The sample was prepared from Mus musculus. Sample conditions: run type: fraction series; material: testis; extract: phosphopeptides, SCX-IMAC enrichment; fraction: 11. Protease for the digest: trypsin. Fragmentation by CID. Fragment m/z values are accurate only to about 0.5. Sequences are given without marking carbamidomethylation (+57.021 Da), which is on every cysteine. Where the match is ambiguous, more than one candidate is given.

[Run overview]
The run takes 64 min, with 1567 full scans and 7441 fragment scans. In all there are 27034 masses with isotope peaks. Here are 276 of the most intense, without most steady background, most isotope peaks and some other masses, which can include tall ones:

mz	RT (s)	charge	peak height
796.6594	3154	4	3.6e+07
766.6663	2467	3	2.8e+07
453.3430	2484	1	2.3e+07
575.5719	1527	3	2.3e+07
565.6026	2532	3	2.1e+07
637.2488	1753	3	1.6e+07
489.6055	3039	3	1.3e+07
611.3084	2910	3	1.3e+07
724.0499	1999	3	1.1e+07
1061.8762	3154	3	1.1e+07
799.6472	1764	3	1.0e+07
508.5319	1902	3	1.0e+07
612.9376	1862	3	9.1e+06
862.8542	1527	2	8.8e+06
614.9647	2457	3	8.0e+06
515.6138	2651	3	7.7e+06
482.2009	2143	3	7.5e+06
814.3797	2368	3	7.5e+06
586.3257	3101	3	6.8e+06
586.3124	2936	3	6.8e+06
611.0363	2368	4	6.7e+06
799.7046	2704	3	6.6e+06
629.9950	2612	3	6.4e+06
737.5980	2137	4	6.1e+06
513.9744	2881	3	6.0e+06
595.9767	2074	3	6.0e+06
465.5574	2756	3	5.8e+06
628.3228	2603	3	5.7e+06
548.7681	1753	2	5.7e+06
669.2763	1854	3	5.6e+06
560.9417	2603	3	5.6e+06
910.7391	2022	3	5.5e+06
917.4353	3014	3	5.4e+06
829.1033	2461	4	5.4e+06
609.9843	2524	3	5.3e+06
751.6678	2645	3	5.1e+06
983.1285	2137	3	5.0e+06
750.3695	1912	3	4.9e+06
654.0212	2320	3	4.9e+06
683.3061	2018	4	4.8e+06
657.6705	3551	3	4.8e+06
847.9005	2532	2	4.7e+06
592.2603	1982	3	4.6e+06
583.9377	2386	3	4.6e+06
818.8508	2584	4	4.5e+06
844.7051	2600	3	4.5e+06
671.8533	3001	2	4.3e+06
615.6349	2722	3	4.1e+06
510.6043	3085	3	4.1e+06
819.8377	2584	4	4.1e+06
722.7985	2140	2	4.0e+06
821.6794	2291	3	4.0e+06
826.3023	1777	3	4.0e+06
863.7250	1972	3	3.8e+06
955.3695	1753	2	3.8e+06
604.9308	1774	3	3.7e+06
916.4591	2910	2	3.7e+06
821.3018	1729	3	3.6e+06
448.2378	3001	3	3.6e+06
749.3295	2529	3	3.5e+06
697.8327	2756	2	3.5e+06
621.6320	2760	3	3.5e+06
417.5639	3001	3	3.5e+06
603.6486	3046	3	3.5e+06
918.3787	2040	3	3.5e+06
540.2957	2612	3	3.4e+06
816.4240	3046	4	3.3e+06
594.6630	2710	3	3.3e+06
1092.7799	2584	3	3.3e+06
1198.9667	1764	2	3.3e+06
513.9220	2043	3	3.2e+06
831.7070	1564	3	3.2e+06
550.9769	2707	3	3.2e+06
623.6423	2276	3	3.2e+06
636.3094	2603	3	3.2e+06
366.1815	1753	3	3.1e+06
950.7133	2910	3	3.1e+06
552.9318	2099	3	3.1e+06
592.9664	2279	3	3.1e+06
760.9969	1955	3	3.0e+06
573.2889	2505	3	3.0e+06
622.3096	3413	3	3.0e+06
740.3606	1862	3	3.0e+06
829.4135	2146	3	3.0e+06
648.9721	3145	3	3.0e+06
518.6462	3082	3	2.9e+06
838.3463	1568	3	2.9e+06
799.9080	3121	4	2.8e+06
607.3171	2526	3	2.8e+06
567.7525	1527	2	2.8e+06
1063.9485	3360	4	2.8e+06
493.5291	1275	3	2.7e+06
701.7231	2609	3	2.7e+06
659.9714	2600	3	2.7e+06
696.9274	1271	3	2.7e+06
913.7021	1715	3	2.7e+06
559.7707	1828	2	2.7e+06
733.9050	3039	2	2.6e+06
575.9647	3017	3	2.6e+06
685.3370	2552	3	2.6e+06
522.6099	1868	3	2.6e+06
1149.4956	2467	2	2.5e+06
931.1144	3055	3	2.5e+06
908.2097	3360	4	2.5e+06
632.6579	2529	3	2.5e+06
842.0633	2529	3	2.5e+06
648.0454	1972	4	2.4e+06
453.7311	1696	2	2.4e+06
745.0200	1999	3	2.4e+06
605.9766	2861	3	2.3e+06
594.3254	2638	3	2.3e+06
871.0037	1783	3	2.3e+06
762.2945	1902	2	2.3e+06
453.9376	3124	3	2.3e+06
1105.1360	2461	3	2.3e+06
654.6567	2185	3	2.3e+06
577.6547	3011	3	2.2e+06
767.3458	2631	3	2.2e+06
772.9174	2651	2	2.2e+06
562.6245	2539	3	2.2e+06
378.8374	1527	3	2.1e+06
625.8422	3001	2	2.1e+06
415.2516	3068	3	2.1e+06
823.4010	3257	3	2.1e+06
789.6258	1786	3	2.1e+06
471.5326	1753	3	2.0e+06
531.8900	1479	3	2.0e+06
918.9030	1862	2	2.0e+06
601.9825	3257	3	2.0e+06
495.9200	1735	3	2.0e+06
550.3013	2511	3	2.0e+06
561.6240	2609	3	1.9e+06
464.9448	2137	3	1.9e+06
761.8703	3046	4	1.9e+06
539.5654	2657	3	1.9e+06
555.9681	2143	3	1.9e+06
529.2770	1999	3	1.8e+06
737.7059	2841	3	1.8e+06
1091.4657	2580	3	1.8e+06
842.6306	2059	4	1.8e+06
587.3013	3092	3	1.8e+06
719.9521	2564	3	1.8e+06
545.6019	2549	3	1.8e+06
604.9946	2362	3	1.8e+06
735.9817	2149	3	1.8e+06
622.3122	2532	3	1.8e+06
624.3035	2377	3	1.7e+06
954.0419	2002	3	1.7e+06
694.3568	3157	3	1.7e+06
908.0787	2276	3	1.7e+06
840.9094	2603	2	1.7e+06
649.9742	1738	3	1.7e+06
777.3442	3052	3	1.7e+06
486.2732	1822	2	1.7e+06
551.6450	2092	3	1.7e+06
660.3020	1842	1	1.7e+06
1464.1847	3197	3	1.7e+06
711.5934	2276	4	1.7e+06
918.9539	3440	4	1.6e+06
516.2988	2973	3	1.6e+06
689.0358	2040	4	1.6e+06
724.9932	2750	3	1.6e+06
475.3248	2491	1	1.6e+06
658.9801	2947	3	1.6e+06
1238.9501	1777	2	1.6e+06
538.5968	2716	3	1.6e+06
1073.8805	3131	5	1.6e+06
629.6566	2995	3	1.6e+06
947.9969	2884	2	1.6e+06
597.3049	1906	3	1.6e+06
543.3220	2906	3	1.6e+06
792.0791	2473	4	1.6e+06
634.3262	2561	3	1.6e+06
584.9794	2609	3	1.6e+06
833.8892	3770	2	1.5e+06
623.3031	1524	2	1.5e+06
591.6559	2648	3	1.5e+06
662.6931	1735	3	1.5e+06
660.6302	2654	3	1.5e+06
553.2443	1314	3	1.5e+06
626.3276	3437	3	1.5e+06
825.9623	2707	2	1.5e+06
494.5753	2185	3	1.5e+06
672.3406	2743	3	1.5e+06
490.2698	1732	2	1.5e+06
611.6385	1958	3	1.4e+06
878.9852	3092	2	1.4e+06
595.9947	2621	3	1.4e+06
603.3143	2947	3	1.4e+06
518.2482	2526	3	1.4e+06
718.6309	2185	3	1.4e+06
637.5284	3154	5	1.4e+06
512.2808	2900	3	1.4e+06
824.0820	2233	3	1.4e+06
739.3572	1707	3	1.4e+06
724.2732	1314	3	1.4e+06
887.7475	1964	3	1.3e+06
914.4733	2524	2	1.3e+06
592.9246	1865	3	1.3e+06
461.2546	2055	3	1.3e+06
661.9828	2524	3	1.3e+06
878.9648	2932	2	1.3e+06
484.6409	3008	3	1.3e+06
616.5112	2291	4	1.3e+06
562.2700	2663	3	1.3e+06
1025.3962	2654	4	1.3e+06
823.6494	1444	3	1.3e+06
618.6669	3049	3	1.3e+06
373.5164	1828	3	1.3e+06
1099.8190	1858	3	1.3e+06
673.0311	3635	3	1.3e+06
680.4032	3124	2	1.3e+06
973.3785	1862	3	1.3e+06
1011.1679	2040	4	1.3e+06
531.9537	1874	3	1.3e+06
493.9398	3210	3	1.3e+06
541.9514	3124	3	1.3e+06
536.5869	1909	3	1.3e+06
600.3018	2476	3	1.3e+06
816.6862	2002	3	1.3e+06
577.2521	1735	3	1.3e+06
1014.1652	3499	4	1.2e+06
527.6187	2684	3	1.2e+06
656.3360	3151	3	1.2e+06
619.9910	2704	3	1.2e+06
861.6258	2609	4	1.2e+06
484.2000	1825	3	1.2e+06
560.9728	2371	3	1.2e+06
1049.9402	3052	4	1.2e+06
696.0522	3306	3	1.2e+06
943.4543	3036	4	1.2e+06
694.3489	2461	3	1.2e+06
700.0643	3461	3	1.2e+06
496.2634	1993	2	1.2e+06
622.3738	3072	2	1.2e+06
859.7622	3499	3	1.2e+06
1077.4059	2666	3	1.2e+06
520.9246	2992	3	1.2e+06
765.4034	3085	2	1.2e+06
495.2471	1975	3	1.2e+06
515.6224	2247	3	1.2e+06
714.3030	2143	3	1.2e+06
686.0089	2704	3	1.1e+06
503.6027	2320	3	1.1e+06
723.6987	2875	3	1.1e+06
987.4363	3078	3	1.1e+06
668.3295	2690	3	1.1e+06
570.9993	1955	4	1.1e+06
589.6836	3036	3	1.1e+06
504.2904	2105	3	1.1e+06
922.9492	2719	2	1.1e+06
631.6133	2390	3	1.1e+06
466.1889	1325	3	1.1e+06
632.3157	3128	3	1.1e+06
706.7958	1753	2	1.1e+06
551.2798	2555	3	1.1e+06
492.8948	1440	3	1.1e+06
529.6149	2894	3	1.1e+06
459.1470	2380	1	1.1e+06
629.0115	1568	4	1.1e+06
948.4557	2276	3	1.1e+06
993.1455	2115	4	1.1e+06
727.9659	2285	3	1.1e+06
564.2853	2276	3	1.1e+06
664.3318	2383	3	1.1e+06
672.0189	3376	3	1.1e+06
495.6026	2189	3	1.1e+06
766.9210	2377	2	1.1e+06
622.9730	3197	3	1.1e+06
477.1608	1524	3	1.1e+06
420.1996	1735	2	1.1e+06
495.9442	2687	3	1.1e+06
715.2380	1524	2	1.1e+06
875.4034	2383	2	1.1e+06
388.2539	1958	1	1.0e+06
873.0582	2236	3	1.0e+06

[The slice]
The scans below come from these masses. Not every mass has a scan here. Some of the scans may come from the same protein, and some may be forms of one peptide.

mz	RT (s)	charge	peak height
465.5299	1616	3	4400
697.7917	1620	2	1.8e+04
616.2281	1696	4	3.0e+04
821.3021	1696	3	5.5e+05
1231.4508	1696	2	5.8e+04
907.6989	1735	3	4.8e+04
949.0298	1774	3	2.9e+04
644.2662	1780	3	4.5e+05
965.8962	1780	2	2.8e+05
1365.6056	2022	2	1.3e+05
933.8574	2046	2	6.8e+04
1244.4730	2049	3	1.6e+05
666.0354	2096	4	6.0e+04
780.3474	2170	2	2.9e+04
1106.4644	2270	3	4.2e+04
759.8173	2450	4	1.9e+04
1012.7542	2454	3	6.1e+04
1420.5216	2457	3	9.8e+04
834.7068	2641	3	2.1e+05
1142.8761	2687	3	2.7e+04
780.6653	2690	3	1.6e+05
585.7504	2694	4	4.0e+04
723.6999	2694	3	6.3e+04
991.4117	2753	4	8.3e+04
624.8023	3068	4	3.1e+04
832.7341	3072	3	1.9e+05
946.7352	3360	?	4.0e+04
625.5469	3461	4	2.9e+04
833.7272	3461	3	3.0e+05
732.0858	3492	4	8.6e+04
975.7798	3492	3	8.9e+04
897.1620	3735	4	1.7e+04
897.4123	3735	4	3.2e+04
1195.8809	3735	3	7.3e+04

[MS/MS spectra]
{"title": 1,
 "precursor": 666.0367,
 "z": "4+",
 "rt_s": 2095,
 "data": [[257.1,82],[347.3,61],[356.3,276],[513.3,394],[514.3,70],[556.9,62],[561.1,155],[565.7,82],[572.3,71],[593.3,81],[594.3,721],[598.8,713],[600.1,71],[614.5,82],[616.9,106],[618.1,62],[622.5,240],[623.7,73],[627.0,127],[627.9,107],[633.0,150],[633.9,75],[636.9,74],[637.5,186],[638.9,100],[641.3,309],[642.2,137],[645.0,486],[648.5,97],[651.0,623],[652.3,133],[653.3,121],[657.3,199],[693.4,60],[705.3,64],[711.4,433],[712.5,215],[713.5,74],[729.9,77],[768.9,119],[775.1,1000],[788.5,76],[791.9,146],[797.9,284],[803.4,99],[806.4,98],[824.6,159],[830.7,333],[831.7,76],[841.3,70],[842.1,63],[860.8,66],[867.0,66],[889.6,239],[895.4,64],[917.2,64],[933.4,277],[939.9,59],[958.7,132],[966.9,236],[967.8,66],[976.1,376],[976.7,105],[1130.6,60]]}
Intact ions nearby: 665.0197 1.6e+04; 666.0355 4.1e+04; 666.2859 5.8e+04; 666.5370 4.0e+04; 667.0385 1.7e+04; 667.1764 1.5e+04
Assignment: ATS[Phospho]PSSSVSGDFDDGHHSVPTPGPSR
Conf.: 0.55
Also possible: ATSPS[Phospho]SSVSGDFDDGHHSVPTPGPSR (0.10); ATSPSSS[Phospho]VSGDFDDGHHSVPTPGPSR (0.10); ATSPSS[Phospho]SVSGDFDDGHHSVPTPGPSR (0.10)
The site of the modification is ambiguous.
Protein: Protein polybromo-1 (Pbrm1, Q8BSQ9)
Annotated peaks, taking the likeliest candidate: 513.3 is y5; 614.5 is y6; 711.4 is y7; 356.3 is y7^2; 729.9 is y14^2; 803.4 is y15^2; 860.8 is y16^2; 889.6 is y17^2; 933.4 is y18^2; 622.5 is y18^3; 775.1 is y23^3; 830.7 is y24^3; 976.1 is b19^2; 693.4 is y7-H2O; 600.1 is b7-H3PO4; 966.9 is b19-H2O^2; 257.1 is y5^2 or b6-H3PO4^2; 641.3 is precursor-H3PO4^4; 514.3 is y5 iso1; 712.5 is y7 iso1

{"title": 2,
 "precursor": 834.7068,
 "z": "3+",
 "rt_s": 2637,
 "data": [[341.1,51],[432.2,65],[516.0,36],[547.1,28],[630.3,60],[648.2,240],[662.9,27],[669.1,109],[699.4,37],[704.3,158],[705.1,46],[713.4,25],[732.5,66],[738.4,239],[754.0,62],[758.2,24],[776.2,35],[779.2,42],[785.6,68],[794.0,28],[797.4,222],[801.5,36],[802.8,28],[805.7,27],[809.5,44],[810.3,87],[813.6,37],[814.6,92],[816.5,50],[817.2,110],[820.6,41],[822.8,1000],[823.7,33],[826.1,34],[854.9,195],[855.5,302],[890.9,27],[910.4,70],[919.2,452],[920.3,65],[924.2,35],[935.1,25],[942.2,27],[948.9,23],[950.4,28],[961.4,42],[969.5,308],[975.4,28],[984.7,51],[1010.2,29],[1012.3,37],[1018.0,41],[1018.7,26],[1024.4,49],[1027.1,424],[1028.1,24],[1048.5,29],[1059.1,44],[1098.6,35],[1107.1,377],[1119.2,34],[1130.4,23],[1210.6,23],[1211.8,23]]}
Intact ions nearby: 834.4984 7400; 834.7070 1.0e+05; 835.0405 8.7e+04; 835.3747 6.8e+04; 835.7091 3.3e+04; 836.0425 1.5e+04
Assignment: ECCDTQDSVACFSTQSPLLKR
Conf.: 0.99
Also possible: none
Protein: Vitamin D-binding protein (Gc, P21614)
Annotated peaks: 713.4 is y6; 669.1 is y11^2; 704.3 is y12^2; 754.0 is y13^2; 797.4 is y14^2; 854.9 is y15^2; 919.2 is y16^2; 969.5 is y17^2; 1027.1 is y18^2; 1107.1 is y19^2; 738.4 is y19^3; 432.2 is b3-H2O; 547.1 is b4-H2O; 648.2 is b5-H2O; 776.2 is b6-H2O

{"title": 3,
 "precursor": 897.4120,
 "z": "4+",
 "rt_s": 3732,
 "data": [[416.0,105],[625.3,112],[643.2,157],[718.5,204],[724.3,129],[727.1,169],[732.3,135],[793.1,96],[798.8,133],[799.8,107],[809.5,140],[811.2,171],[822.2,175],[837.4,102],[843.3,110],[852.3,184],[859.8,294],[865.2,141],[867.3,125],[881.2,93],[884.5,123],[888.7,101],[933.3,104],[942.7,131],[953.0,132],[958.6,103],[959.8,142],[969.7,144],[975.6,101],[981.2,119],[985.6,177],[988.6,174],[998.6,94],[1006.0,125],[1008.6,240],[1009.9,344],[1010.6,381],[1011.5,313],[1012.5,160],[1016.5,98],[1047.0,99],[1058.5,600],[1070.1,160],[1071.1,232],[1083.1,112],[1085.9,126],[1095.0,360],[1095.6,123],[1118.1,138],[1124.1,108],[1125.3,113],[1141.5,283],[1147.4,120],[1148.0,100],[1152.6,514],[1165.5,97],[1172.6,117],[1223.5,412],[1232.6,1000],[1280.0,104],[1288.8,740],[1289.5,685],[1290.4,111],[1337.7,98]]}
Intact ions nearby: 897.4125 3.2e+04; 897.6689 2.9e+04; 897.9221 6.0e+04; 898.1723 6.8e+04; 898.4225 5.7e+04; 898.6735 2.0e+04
Assignment: HDSEQDNSDNNTIFVQGLGENVTIESVADYFK at M+1
Conf.: 0.60
Also possible: HDSEQDNSDN[Deamidated]NTIFVQGLGENVTIESVADYFK (0.05); HDSEQDNSDNN[Deamidated]TIFVQGLGENVTIESVADYFK (0.05)
Protein: RNA-binding protein FUS (Fus, P56959), if the peptide is right
Annotated peaks, taking the likeliest candidate: 643.2 is y5; 958.6 is y8; 1172.6 is y10; 1058.5 is y19^2; 1165.5 is y21^2; 1280.0 is y23^2; 625.3 is y5-H2O; 724.3 is y6-H2O; 1125.3 is b10-NH3

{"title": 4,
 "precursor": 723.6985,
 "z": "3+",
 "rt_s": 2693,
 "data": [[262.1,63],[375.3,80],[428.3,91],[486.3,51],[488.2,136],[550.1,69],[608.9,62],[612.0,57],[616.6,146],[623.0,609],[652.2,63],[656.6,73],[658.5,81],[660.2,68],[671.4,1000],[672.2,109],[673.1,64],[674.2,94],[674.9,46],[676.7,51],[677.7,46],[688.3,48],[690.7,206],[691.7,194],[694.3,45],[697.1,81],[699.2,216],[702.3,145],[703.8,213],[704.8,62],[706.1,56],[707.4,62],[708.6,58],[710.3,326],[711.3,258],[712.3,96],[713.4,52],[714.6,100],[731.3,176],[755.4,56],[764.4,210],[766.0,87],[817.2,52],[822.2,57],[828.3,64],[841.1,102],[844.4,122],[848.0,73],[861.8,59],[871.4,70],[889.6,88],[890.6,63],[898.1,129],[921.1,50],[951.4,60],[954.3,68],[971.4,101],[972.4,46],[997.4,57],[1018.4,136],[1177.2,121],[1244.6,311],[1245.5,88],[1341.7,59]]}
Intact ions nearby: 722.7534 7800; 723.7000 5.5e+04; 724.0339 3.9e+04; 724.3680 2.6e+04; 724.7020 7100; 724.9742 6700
Assignment: SSEKDLAPPPEECLQLISR
Conf.: 0.98
Also possible: none
Protein: Nuclear pore complex protein Nup88 (Nup88, Q8CEC0)
Annotated peaks: 262.1 is y2; 375.3 is y3; 488.2 is y4; 1018.4 is y8; 1244.6 is y10; 623.0 is y10^2; 1341.7 is y11; 671.4 is y11^2; 755.4 is y13^2; 660.2 is b6; 731.3 is b7; 828.3 is b8; 841.1 is b15^2; 898.1 is b16^2; 871.4 is y7-H2O; 889.6 is y7 or b16-NH3^2; 1245.5 is y10 iso1

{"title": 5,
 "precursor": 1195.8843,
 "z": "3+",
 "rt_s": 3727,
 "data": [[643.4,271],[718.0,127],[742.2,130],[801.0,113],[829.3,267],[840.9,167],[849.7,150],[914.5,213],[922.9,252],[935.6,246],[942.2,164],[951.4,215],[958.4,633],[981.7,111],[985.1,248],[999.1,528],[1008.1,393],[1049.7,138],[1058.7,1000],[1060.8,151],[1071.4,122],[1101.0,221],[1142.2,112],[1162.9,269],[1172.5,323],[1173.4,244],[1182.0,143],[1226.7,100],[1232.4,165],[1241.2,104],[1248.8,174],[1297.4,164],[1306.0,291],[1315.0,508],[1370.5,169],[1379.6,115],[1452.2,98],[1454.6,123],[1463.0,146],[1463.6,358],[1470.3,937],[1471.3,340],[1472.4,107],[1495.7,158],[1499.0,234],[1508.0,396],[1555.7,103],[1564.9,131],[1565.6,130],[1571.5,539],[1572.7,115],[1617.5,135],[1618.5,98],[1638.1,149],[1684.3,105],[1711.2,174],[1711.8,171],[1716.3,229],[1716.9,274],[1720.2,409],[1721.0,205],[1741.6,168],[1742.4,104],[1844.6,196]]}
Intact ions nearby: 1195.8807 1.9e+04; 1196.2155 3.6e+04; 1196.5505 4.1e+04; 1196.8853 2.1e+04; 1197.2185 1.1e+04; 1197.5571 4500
Assignment: HDSEQDNSDNNTIFVQGLGENVTIESVADYFK
Conf.: 0.99
Also possible: none
Protein: RNA-binding protein FUS (Fus, P56959)
Annotated peaks: 643.4 is y5; 742.2 is y6; 829.3 is y7; 958.4 is y8; 1071.4 is y9; 1172.5 is y10; 1571.5 is y14; 1741.6 is y16; 935.6 is y17^2; 985.1 is y18^2; 1058.7 is y19^2; 1142.2 is b10; 1470.3 is b13; 1617.5 is b14; 1844.6 is b16; 922.9 is b16^2; 951.4 is b17^2; 1008.1 is b18^2; 1101.0 is b20^2; 1315.0 is b24^2; 1379.6 is b25^2; 1508.0 is b28^2; 1565.6 is b29^2; 1720.2 is b31^2; 999.1 is b18-H2O^2; 1711.2 is b31-H2O^2; 1173.4 is y10 iso1; 1471.3 is b13 iso1; 1618.5 is b14 iso1

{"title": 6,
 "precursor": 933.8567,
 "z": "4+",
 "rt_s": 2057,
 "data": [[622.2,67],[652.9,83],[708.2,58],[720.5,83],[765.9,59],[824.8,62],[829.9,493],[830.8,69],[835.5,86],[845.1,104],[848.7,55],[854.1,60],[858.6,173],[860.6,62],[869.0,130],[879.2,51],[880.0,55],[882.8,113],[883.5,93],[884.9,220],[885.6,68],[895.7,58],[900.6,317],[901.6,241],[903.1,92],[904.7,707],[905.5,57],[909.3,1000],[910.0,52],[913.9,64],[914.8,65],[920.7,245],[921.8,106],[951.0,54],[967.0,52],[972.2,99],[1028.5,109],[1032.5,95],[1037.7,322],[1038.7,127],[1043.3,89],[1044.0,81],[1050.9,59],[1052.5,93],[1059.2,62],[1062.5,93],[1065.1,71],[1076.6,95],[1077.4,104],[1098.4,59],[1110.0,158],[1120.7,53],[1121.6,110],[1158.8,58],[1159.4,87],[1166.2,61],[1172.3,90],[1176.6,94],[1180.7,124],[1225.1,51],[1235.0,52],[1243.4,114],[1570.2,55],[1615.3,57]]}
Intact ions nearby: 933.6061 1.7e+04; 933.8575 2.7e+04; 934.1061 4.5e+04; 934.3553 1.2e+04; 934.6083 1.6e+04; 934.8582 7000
Assignment: TVSTQHSTESQDNDQPDYDS[Phospho]VAS[Phospho]DEDTDVETR at M+1
Conf.: 0.35
Also possible: TVSTQHSTESQDNDQPDYDS[Phospho]VASDEDTDVET[Phospho]R at M+1 (0.10); TVSTQHSTESQDNDQPDY[Phospho]DSVAS[Phospho]DEDTDVETR at M+1 (0.10); TVSTQHSTESQDNDQPDY[Phospho]DS[Phospho]VASDEDTDVETR at M+1 (0.10)
The site of the modification is ambiguous.
Protein: GIT ArfGAP 2 (Git2, E9PVA6), if the peptide is right
Annotated peaks, taking the likeliest candidate: 720.5 is y6; 835.5 is y7; 1037.7 is y17^2; 765.9 is b14^2; 829.9 is b15^2; 1243.4 is b22^2; 1062.5 is y9-NH3; 1028.5 is y17-H2O^2; 1052.5 is y18-H3PO4^2; 1615.3 is b29-H3PO4^2; 909.3 is precursor-H3PO4^4

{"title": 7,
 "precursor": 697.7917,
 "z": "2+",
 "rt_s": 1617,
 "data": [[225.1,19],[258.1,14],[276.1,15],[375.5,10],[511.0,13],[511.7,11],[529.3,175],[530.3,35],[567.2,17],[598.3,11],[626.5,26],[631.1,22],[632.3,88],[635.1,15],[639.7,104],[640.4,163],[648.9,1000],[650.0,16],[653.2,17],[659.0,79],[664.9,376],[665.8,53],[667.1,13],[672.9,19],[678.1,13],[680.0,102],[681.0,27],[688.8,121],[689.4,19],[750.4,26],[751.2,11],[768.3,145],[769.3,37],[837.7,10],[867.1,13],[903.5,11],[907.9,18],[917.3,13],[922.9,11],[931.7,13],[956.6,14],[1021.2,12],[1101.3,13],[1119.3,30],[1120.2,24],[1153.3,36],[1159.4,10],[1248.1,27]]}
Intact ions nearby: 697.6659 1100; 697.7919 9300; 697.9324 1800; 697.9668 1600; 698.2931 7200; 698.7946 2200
Assignment: HSCNSLS[Phospho]PGVEK
Conf.: 0.85
Also possible: HSCNS[Phospho]LSPGVEK (0.15)
The site of the modification is ambiguous.
Protein: Protein TOPAZ1 (Topaz1, E5FYH1)
Annotated peaks, taking the likeliest candidate: 529.3 is y5; 1119.3 is b10; 598.3 is y6-H3PO4; 1153.3 is y10-NH3; 1159.4 is y11-H3PO4; 768.3 is b7-H3PO4; 648.9 is precursor-H3PO4^2; 688.8 is precursor-H2O^2; 530.3 is y5 iso1; 769.3 is b7-H3PO4 iso1; 1120.2 is b10 iso1

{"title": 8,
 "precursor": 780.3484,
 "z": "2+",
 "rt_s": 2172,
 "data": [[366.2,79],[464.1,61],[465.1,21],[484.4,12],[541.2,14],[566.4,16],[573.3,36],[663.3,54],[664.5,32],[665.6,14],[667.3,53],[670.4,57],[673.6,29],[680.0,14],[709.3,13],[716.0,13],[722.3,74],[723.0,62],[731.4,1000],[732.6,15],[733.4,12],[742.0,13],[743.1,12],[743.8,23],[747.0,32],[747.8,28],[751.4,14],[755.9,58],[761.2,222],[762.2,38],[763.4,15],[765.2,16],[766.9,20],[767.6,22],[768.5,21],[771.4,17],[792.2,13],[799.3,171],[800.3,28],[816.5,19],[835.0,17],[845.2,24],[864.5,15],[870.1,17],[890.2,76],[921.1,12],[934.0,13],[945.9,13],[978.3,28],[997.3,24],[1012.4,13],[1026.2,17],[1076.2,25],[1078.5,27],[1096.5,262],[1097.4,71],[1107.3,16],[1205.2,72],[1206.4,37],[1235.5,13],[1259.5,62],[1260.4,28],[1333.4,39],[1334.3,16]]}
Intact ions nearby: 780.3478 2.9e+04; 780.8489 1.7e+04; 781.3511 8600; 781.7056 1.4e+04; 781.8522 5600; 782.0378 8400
Assignment: LLKEGEEPTVYS[Phospho]D
Conf.: 0.99
Also possible: none
Protein: Membrane-associated progesterone receptor component 1 (Pgrmc1, O55022)
Annotated peaks: 464.1 is y3; 761.2 is y6; 890.2 is y7; 1076.2 is y9; 1205.2 is y10; 1333.4 is y11; 667.3 is y11^2; 670.4 is b6; 799.3 is b7; 997.3 is b9; 1096.5 is b10; 1259.5 is b11; 366.2 is y3-H3PO4; 663.3 is y6-H3PO4; 792.2 is y7-H3PO4; 978.3 is y9-H3PO4; 1235.5 is y11-H3PO4; 1078.5 is b10-H2O; 731.4 is precursor-H3PO4^2; 762.2 is y6 iso1; 800.3 is b7 iso1; 1097.4 is b10 iso1; 1206.4 is y10 iso1; 1260.4 is b11 iso1; 1334.3 is y11 iso1

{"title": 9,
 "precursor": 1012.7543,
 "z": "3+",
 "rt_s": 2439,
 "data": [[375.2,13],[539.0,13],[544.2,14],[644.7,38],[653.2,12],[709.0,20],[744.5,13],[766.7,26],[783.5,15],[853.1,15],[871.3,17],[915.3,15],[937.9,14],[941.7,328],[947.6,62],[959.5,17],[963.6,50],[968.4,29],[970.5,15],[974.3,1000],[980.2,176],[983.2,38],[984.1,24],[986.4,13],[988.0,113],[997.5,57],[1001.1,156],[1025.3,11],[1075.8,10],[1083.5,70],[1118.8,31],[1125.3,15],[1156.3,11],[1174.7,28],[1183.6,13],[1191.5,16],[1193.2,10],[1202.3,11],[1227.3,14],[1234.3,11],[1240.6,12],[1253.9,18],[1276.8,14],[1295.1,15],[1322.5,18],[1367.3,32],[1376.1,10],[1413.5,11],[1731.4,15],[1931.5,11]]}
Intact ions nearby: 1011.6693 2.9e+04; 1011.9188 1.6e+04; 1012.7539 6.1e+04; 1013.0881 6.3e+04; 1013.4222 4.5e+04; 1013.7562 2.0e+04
Assignment: EREAANEAGDS[Phospho]S[Phospho]QDEAEEDVKQITVR
Conf.: 0.98
Also possible: none
Protein: DNA-directed RNA polymerase III subunit RPC5 (Polr3e, Q9CZT4)
Annotated peaks: 644.7 is y11^2; 766.7 is y13^2; 997.5 is y16^2; 1083.5 is y18^2; 1118.8 is y19^2; 941.7 is y8-NH3; 1174.7 is y20-H2O^2; 1367.3 is y24-H2O^2; 980.2 is precursor-H3PO4^3

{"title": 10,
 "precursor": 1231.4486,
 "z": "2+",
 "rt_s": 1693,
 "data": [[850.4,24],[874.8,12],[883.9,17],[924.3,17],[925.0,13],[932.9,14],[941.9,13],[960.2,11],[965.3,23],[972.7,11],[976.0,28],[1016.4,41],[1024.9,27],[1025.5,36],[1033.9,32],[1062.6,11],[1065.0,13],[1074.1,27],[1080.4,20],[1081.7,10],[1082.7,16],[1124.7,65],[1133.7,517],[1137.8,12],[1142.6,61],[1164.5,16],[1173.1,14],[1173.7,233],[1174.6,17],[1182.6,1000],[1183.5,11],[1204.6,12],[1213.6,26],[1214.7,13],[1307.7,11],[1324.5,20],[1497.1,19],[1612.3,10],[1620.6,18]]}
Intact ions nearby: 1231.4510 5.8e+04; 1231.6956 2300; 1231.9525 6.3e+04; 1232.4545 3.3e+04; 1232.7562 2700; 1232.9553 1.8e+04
Assignment: SLDS[Phospho]DES[Phospho]EDEDDDYQQKRK
Conf.: 0.65
Also possible: S[Phospho]LDSDES[Phospho]EDEDDDYQQKRK (0.20)
The site of the modification is ambiguous.
Protein: 28 kDa heat- and acid-stable phosphoprotein (Pdap1, Q3UHX2)
Annotated peaks, taking the likeliest candidate: 850.4 is y6; 965.3 is y7; 1324.5 is y10; 1074.1 is y16^2; 1612.3 is b13; 1024.9 is y16-H3PO4^2; 1182.6 is precursor-H3PO4^2

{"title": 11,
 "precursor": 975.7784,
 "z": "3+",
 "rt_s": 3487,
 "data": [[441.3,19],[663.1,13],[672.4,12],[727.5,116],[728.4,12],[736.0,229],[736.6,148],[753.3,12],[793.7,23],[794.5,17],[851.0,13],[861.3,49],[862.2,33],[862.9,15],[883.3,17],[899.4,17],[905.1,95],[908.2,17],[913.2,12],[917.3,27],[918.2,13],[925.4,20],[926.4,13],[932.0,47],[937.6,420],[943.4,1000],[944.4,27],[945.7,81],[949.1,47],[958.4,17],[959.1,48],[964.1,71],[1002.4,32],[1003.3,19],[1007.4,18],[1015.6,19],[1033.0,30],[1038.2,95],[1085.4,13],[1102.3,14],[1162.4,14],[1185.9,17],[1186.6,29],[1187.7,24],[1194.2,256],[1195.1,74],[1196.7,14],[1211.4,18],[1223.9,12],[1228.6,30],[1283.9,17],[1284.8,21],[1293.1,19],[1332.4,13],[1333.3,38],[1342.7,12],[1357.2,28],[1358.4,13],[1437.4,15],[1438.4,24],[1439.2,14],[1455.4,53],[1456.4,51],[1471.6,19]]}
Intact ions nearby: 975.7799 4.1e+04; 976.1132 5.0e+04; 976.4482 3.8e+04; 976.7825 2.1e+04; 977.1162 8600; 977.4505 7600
Assignment: DKQS[Phospho]PSQANGCSDQRPIDILEMLSR
Conf.: 0.98
Also possible: none
Protein: mRNA-decapping enzyme 1A (Dcp1a, Q91YD3)
Annotated peaks: 1186.6 is y10; 736.0 is y12^2; 793.7 is y13^2; 945.7 is y16^2; 1002.4 is y17^2; 1038.2 is y18^2; 1194.2 is y21^2; 937.6 is y24^3; 1455.4 is b13; 1033.0 is b18^2; 1228.6 is y22-H3PO4^2; 1438.4 is b13-NH3; 905.1 is y24-H3PO4^3 or b8-NH3; 943.4 is precursor-H3PO4^3; 1187.7 is y10 iso1; 1456.4 is b13 iso1

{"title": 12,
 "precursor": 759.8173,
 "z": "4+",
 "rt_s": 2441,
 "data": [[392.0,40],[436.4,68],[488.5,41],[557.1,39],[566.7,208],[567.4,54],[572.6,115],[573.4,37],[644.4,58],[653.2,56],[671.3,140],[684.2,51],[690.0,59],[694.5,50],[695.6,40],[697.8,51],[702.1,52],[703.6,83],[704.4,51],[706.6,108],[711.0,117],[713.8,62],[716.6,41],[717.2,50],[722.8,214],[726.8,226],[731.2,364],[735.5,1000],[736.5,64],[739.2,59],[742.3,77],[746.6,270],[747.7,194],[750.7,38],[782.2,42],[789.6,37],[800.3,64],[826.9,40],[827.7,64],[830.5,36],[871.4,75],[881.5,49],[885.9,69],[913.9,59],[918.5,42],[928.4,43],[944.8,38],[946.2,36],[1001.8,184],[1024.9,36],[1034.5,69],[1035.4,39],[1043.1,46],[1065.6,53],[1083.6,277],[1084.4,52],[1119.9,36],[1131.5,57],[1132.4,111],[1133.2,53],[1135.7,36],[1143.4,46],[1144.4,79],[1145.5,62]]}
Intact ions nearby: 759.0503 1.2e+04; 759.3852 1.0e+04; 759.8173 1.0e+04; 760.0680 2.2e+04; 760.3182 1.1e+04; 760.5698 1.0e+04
Assignment: EREAANEAGDS[Phospho]S[Phospho]QDEAEEDVKQITVR
Conf.: 0.70
Also possible: EREAANEAGDS[Phospho]SQDEAEEDVKQIT[Phospho]VR (0.10); EREAANEAGDSS[Phospho]QDEAEEDVKQIT[Phospho]VR (0.05)
The site of the modification is ambiguous.
Protein: DNA-directed RNA polymerase III subunit RPC5 (Polr3e, Q9CZT4)
Annotated peaks, taking the likeliest candidate: 830.5 is y14^2; 913.9 is y15^2; 703.6 is y17^3; 1083.6 is y18^2; 722.8 is y18^3; 746.6 is y19^3; 671.3 is b6; 800.3 is b7; 871.4 is b8; 928.4 is b9; 1034.5 is y18-H3PO4^2; 735.5 is precursor-H3PO4^4

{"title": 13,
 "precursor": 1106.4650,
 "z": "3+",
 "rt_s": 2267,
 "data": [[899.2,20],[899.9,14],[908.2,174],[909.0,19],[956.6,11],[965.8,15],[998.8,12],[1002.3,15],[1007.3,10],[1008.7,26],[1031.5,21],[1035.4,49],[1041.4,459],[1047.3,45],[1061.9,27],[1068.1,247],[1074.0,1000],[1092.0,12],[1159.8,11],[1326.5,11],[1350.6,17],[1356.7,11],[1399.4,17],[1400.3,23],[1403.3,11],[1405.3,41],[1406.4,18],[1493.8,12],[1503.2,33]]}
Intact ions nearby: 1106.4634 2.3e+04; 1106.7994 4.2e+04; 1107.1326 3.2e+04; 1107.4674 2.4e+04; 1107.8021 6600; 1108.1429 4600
Assignment: LYQDTRGS[Phospho]YGS[Phospho]DPEEEEYRQQLAAHSK
Conf.: 0.15
Also possible: LYQDT[Phospho]RGS[Phospho]YGSDPEEEEYRQQLAAHSK (0.15); LYQDT[Phospho]RGSYGS[Phospho]DPEEEEYRQQLAAHSK (0.10); LYQDTRGS[Phospho]Y[Phospho]GSDPEEEEYRQQLAAHSK (0.05)
The site of the modification is ambiguous.
Protein: Tight junction protein 2 (Tjp2, Q9Z0U1), if the peptide is right
Annotated peaks, taking the likeliest candidate: 908.2 is y15^2; 1074.0 is precursor-H3PO4^3

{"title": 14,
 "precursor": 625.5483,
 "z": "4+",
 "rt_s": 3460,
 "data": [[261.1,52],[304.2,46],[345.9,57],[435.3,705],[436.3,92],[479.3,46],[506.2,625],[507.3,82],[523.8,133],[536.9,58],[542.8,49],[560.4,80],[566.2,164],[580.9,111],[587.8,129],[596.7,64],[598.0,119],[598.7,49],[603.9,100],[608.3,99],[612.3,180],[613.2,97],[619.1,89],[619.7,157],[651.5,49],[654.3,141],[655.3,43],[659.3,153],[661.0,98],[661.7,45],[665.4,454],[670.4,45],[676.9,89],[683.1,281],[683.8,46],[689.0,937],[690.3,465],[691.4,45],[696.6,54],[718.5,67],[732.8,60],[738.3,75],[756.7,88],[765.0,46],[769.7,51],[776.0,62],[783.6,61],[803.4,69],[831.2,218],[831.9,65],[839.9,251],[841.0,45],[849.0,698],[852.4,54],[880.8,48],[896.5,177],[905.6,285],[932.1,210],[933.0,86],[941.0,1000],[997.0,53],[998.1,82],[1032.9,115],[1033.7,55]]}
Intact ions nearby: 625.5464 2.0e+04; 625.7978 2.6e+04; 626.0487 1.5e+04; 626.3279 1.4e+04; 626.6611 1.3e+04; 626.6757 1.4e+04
Assignment: EGMTKDECLQFTANALALAMER
Conf.: 0.90
Also possible: none
Protein: Proteasome subunit beta type-6 (Psmb6, Q60692)
Annotated peaks: 304.2 is y2; 435.3 is y3; 506.2 is y4; 690.3 is y6; 345.9 is y6^2; 803.4 is y7; 580.9 is y11^2; 654.3 is y12^2; 718.5 is y13^2; 670.4 is b11^2; 756.7 is b13^2; 849.0 is b15^2; 905.6 is b16^2; 941.0 is b17^2; 1032.9 is b19^2; 839.9 is b15-H2O^2; 896.5 is b16-H2O^2; 932.1 is b17-H2O^2; 436.3 is y3 iso1; 507.3 is y4 iso1; 691.4 is y6 iso1

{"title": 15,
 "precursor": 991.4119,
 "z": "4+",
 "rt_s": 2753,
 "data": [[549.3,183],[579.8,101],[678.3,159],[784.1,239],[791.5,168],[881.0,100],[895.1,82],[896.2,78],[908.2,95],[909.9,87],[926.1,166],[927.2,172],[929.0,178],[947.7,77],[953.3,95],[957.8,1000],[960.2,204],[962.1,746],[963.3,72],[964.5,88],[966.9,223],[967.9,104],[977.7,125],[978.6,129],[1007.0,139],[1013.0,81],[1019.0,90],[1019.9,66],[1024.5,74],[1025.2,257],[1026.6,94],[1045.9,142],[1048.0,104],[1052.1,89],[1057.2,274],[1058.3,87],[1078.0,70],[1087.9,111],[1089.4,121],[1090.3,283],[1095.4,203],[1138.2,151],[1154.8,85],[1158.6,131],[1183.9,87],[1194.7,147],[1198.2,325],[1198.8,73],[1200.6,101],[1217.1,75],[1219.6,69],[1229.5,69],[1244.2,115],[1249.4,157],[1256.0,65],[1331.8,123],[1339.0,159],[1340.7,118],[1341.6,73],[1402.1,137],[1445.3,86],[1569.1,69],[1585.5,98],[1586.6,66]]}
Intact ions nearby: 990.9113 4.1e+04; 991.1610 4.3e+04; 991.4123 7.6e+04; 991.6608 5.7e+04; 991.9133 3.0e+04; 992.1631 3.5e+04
Assignment: SQPHSSTSNQETS[Phospho]DSEMEMEAEHYPNGVLESVSTR at M+2
Conf.: 0.30
Also possible: SQPHSS[Phospho]TSNQETSDSEMEMEAEHYPNGVLESVSTR at M+2 (0.10); SQPHS[Phospho]STSNQETSDSEMEMEAEHYPNGVLESVSTR at M+2 (0.10); SQPHSSTSNQET[Phospho]SDSEMEMEAEHYPNGVLESVSTR at M+2 (0.10)
The site of the modification is ambiguous.
Protein: Ran-binding protein 10 (Ranbp10, Q6VN19), if the peptide is right
Annotated peaks, taking the likeliest candidate: 549.3 is y5; 678.3 is y6; 791.5 is y7; 1158.6 is y11; 579.8 is y11^2; 960.2 is y17^2; 1090.3 is y19^2; 1154.8 is y20^2; 1198.2 is y21^2; 1256.0 is y22^2; 1339.0 is y23^2; 1249.4 is y33^3; 784.1 is b14^2; 957.8 is b17^2; 1402.1 is b24^2; 1585.5 is b28^2; 1095.4 is b29^3; 1340.7 is y24-H3PO4^2; 1445.3 is y25-H2O^2

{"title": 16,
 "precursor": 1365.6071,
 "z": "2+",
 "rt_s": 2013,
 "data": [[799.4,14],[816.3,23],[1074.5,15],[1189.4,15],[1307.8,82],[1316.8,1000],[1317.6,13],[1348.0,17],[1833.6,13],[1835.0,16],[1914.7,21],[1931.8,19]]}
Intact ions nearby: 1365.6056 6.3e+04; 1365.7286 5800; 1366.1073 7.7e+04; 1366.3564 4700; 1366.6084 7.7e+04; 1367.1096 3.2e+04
Assignment: LLKEGEEPTVYS[Phospho]DDEEPKDETAR
Conf.: 0.30
Also possible: LLKEGEEPT[Phospho]VYSDDEEPKDETAR (0.20); LLKEGEEPTVY[Phospho]SDDEEPKDETAR (0.10)
The site of the modification is ambiguous.
Protein: Membrane-associated progesterone receptor component 1 (Pgrmc1, O55022), if the peptide is right
Annotated peaks, taking the likeliest candidate: 816.3 is y7; 1074.5 is y9; 1189.4 is y10; 1316.8 is precursor-H3PO4^2

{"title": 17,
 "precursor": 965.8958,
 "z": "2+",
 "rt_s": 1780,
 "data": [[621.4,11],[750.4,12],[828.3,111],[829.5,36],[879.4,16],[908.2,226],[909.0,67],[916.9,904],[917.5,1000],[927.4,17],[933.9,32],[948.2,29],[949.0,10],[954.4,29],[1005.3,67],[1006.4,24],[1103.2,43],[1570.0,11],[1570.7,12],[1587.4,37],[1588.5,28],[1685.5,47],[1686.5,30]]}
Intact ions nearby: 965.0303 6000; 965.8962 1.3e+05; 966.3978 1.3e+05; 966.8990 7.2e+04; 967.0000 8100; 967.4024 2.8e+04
Assignment: RVIENTDGS[Phospho]EEEMDAR
Conf.: 0.90
Also possible: RVIENT[Phospho]DGSEEEMDAR (0.05)
The site of the modification is ambiguous.
Protein: Myosin-11 (Myh11, O08638)
Annotated peaks, taking the likeliest candidate: 621.4 is y5; 750.4 is y6; 879.4 is y7; 828.3 is b7; 1570.7 is b13; 1685.5 is b14; 948.2 is y8-H3PO4; 1005.3 is y9-H3PO4; 954.4 is b9-H3PO4; 916.9 is precursor-H3PO4^2; 829.5 is b7 iso1; 1006.4 is y9-H3PO4 iso1; 1686.5 is b14 iso1

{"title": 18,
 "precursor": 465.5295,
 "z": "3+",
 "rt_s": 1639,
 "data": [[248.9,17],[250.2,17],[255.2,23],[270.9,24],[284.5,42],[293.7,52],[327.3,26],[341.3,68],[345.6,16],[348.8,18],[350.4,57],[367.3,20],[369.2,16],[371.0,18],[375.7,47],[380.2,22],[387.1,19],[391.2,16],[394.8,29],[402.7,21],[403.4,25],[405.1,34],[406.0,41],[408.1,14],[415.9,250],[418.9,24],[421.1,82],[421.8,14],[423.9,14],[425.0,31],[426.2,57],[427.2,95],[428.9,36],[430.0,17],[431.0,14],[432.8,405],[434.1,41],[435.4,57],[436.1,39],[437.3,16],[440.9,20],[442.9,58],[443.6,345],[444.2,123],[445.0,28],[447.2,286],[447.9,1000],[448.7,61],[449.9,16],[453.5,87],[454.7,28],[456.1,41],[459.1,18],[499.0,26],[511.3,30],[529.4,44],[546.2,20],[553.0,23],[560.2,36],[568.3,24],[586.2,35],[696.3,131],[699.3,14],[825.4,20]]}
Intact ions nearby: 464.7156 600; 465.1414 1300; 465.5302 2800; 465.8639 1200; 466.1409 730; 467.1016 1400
Assignment: HSCNSLS[Phospho]PGVEK
Conf.: 0.95
Also possible: none
Protein: Protein TOPAZ1 (Topaz1, E5FYH1)
Annotated peaks: 529.4 is y5; 696.3 is y6; 350.4 is b6^2; 568.3 is b5-H2O; 432.8 is precursor-H3PO4^3

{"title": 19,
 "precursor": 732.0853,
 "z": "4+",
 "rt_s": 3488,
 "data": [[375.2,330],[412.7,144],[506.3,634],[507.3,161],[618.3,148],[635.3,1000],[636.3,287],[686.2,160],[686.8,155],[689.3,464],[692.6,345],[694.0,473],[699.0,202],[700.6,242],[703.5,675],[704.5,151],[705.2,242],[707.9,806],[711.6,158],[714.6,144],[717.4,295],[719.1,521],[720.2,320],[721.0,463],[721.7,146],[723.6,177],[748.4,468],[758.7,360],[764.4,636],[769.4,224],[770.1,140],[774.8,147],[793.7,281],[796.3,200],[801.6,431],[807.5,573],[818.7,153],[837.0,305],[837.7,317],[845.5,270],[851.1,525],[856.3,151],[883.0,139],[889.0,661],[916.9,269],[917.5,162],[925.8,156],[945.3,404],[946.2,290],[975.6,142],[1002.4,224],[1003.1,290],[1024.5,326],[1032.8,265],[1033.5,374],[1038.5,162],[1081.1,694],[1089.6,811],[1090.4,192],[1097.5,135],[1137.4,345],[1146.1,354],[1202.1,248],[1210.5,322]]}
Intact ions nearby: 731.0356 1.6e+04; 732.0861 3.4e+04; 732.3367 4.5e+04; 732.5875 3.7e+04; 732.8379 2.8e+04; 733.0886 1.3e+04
Same neutral mass as scan 11, in a different charge state and at about the same time. The peaks in common include that scan's b18^2, y13^2, y16^2 and y17^2.
Assignment: DKQS[Phospho]PSQANGCSDQRPIDILEMLSR
Conf.: 0.80
Also possible: DKQSPS[Phospho]QANGCSDQRPIDILEMLSR (0.20)
The site of the modification is ambiguous.
Protein: mRNA-decapping enzyme 1A (Dcp1a, Q91YD3)
Annotated peaks, taking the likeliest candidate: 375.2 is y3; 506.3 is y4; 635.3 is y5; 748.4 is y6; 1089.6 is y9; 793.7 is y13^2; 837.0 is y14^2; 916.9 is y15^2; 945.3 is y16^2; 1002.4 is y17^2; 692.6 is y18^3; 975.6 is b17^2; 1032.8 is b18^2; 689.3 is b18^3; 1210.5 is b21^2; 807.5 is b21^3; 705.2 is b6-H2O; 412.7 is b8-H3PO4^2; 764.4 is b20^3 or y20^3; 707.9 is precursor-H3PO4^4; 507.3 is y4 iso1; 636.3 is y5 iso1

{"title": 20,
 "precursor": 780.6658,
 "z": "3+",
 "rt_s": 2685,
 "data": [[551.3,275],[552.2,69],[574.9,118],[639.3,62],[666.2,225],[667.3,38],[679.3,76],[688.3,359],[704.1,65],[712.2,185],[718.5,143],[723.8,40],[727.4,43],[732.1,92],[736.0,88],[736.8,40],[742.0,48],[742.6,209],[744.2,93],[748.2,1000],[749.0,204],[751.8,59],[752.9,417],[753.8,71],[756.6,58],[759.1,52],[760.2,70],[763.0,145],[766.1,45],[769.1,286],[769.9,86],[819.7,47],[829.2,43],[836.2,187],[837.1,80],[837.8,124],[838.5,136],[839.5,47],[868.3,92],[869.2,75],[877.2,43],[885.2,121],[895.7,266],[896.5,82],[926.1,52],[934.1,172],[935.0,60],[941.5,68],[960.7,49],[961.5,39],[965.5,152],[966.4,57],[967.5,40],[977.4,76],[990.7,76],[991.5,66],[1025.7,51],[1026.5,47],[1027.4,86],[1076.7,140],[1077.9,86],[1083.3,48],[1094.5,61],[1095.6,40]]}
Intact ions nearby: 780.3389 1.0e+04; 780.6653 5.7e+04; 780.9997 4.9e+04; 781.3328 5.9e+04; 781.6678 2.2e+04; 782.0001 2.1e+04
Assignment: TSTAIMSHHS[Phospho]LEEGLDMMNR
Conf.: 0.90
Also possible: TSTAIMS[Phospho]HHSLEEGLDMMNR (0.10)
The site of the modification is ambiguous.
Protein: PABIR family member 2 (Pabir2, Q6NZE7)
Annotated peaks, taking the likeliest candidate: 551.3 is y4; 666.2 is y5; 836.2 is y7; 965.5 is y8; 1094.5 is y9; 868.3 is y14^2; 934.1 is y15^2; 1076.7 is y18^2; 752.9 is b13^2; 837.8 is b15^2; 895.7 is b16^2; 1027.4 is y18-H3PO4^2; 574.9 is b11-H3PO4^2; 748.2 is precursor-H3PO4^3; 552.2 is y4 iso1; 667.3 is y5 iso1; 837.1 is y7 iso1; 1095.6 is y9 iso1

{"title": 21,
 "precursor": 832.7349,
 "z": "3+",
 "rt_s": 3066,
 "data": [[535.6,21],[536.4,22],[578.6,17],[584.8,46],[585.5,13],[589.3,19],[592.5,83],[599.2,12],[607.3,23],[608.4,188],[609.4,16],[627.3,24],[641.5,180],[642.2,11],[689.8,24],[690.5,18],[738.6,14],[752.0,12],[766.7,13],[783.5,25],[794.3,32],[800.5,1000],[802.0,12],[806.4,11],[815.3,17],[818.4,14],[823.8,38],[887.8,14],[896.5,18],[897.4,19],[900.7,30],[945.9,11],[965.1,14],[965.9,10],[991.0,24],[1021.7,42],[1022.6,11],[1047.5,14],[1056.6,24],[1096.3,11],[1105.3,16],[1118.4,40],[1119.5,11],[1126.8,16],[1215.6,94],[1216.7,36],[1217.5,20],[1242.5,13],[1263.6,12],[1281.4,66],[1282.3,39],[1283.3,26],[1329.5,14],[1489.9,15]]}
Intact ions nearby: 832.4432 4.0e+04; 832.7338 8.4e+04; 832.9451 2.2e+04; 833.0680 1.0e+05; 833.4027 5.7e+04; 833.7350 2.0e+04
Assignment: RMS[Phospho]LEGREELPPSVLDEMSLK
Conf.: 0.99
Also possible: none
Protein: Caspase-8 (Casp8, O89110)
Annotated peaks: 607.3 is y5; 1118.4 is y10; 1215.6 is y11; 608.4 is y11^2; 794.3 is y14^2; 900.7 is y16^2; 584.8 is b9^2; 1281.4 is b10; 641.5 is b10^2; 535.6 is b9-H3PO4^2; 592.5 is b10-H3PO4^2 or b15^3; 800.5 is precursor-H3PO4^3; 1119.5 is y10 iso1; 1216.7 is y11 iso1; 1282.3 is b10 iso1

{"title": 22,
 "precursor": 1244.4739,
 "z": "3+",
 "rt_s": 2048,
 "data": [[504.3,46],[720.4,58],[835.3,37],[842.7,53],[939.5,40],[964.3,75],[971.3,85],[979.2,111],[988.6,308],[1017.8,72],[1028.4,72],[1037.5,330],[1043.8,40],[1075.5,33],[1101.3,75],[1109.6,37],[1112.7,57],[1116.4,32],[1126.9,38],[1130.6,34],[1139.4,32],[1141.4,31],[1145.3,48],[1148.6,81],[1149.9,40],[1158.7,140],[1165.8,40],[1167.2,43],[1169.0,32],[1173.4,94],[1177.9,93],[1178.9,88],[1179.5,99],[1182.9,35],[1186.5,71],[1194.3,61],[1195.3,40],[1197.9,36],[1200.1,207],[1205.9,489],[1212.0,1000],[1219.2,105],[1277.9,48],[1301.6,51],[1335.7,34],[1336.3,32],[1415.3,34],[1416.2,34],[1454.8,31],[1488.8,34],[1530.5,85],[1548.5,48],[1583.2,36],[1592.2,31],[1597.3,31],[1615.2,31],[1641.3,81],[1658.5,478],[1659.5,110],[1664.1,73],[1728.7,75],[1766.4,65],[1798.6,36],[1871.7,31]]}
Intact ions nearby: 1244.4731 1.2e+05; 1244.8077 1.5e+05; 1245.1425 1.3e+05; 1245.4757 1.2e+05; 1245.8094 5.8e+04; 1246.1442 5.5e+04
Assignment: TVSTQHSTESQDNDQPDYDS[Phospho]VAS[Phospho]DEDTDVETR
Conf.: 0.80
Also possible: TVSTQHSTESQDNDQPDY[Phospho]DSVAS[Phospho]DEDTDVETR (0.10); TVSTQHSTESQDNDQPDY[Phospho]DS[Phospho]VASDEDTDVETR (0.05)
The site of the modification is ambiguous.
Protein: GIT ArfGAP 2 (Git2, E9PVA6)
Annotated peaks, taking the likeliest candidate: 835.3 is y7; 964.3 is y8; 988.6 is y16^2; 1037.5 is y17^2; 1101.3 is y18^2; 1148.6 is y29^3; 1177.9 is y30^3; 971.3 is b9; 1186.5 is b11; 1530.5 is b14; 1658.5 is b15; 1664.1 is b29^2; 1728.7 is b30^2; 1219.2 is y11-H3PO4; 1194.3 is b22-H3PO4^2; 1277.9 is b23-H3PO4^2; 1615.2 is b29-H3PO4^2; 1212.0 is precursor-H3PO4^3; 1659.5 is b15 iso1

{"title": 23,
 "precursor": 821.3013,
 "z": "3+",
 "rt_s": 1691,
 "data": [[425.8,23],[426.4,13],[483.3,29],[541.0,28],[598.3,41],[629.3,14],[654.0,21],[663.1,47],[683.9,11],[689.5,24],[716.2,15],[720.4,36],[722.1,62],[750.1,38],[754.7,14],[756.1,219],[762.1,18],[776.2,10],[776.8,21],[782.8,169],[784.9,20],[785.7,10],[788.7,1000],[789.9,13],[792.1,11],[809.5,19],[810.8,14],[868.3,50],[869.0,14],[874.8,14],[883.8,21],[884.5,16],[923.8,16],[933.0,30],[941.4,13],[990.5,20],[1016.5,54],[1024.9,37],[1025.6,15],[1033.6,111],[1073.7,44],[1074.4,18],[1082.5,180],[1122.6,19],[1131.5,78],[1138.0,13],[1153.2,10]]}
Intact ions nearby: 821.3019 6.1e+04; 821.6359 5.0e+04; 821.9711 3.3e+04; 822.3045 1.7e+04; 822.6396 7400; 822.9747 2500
Assignment: SLDS[Phospho]DES[Phospho]EDEDDDYQQKRK
Conf.: 0.98
Also possible: none
Protein: 28 kDa heat- and acid-stable phosphoprotein (Pdap1, Q3UHX2)
Annotated peaks: 425.8 is y6^2; 541.0 is y8^2; 663.1 is y10^2; 720.4 is y11^2; 784.9 is y12^2; 868.3 is y13^2; 933.0 is y14^2; 990.5 is y15^2; 1073.7 is y16^2; 1131.5 is y17^2; 1016.5 is b16^2; 883.8 is y14-H3PO4^2; 1024.9 is y16-H3PO4^2; 1082.5 is y17-H3PO4^2; 788.7 is precursor-H3PO4^3

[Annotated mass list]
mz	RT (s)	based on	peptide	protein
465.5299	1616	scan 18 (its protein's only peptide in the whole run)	HSCNSLS[Phospho]PGVEK	Topaz1 (rests on one peptide)
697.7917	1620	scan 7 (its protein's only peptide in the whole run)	HSCNSLS[Phospho]PGVEK (site uncertain)	Topaz1 (rests on one peptide)
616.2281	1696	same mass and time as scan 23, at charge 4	SLDS[Phospho]DES[Phospho]EDEDDDYQQKRK	Pdap1
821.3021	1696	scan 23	SLDS[Phospho]DES[Phospho]EDEDDDYQQKRK	Pdap1
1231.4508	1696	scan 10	SLDS[Phospho]DES[Phospho]EDEDDDYQQKRK (site uncertain)	Pdap1
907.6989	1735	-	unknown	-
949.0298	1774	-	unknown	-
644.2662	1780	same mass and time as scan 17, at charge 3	RVIENTDGS[Phospho]EEEMDAR (site uncertain)	Myh11
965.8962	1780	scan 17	RVIENTDGS[Phospho]EEEMDAR (site uncertain)	Myh11
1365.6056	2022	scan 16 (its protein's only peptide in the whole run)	LLKEGEEPTVYS[Phospho]DDEEPKDETAR (only a guess)	Pgrmc1, if the peptide is right (rests on one peptide)
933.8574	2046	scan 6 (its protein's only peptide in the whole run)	TVSTQHSTESQDNDQPDYDS[Phospho]VAS[Phospho]DEDTDVETR at M+1 (only a guess)	Git2, if the peptide is right (rests on one peptide)
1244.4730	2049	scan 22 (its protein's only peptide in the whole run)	TVSTQHSTESQDNDQPDYDS[Phospho]VAS[Phospho]DEDTDVETR (site uncertain)	Git2 (rests on one peptide)
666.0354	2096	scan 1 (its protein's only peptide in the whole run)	ATS[Phospho]PSSSVSGDFDDGHHSVPTPGPSR (site uncertain)	Pbrm1 (rests on one peptide)
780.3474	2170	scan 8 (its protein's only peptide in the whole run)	LLKEGEEPTVYS[Phospho]D	Pgrmc1 (rests on one peptide)
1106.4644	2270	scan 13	LYQDTRGS[Phospho]YGS[Phospho]DPEEEEYRQQLAAHSK (only a guess)	Tjp2, if the peptide is right
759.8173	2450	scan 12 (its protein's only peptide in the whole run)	EREAANEAGDS[Phospho]S[Phospho]QDEAEEDVKQITVR (site uncertain)	Polr3e (rests on one peptide)
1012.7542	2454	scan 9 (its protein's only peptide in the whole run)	EREAANEAGDS[Phospho]S[Phospho]QDEAEEDVKQITVR	Polr3e (rests on one peptide)
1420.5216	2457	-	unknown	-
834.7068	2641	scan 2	ECCDTQDSVACFSTQSPLLKR	Gc
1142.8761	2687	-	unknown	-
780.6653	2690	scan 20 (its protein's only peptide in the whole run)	TSTAIMSHHS[Phospho]LEEGLDMMNR (site uncertain)	Pabir2 (rests on one peptide)
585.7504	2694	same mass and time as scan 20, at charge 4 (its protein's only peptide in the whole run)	TSTAIMSHHS[Phospho]LEEGLDMMNR (site uncertain)	Pabir2 (rests on one peptide)
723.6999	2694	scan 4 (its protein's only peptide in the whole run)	SSEKDLAPPPEECLQLISR	Nup88 (rests on one peptide)
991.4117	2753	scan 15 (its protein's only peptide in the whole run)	SQPHSSTSNQETS[Phospho]DSEMEMEAEHYPNGVLESVSTR at M+2 (only a guess)	Ranbp10, if the peptide is right (rests on one peptide)
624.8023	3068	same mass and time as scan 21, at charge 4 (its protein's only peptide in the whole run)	RMS[Phospho]LEGREELPPSVLDEMSLK	Casp8 (rests on one peptide)
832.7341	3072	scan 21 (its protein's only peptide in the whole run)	RMS[Phospho]LEGREELPPSVLDEMSLK	Casp8 (rests on one peptide)
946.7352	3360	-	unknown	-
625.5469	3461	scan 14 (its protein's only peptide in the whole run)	EGMTKDECLQFTANALALAMER	Psmb6 (rests on one peptide)
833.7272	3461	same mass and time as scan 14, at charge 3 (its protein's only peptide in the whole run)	EGMTKDECLQFTANALALAMER	Psmb6 (rests on one peptide)
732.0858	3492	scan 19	DKQS[Phospho]PSQANGCSDQRPIDILEMLSR (site uncertain)	Dcp1a
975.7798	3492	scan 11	DKQS[Phospho]PSQANGCSDQRPIDILEMLSR	Dcp1a
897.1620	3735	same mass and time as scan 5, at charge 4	HDSEQDNSDNNTIFVQGLGENVTIESVADYFK	Fus
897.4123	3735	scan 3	HDSEQDNSDNNTIFVQGLGENVTIESVADYFK at M+1 (uncertain)	Fus, if the peptide is right
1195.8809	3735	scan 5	HDSEQDNSDNNTIFVQGLGENVTIESVADYFK	Fus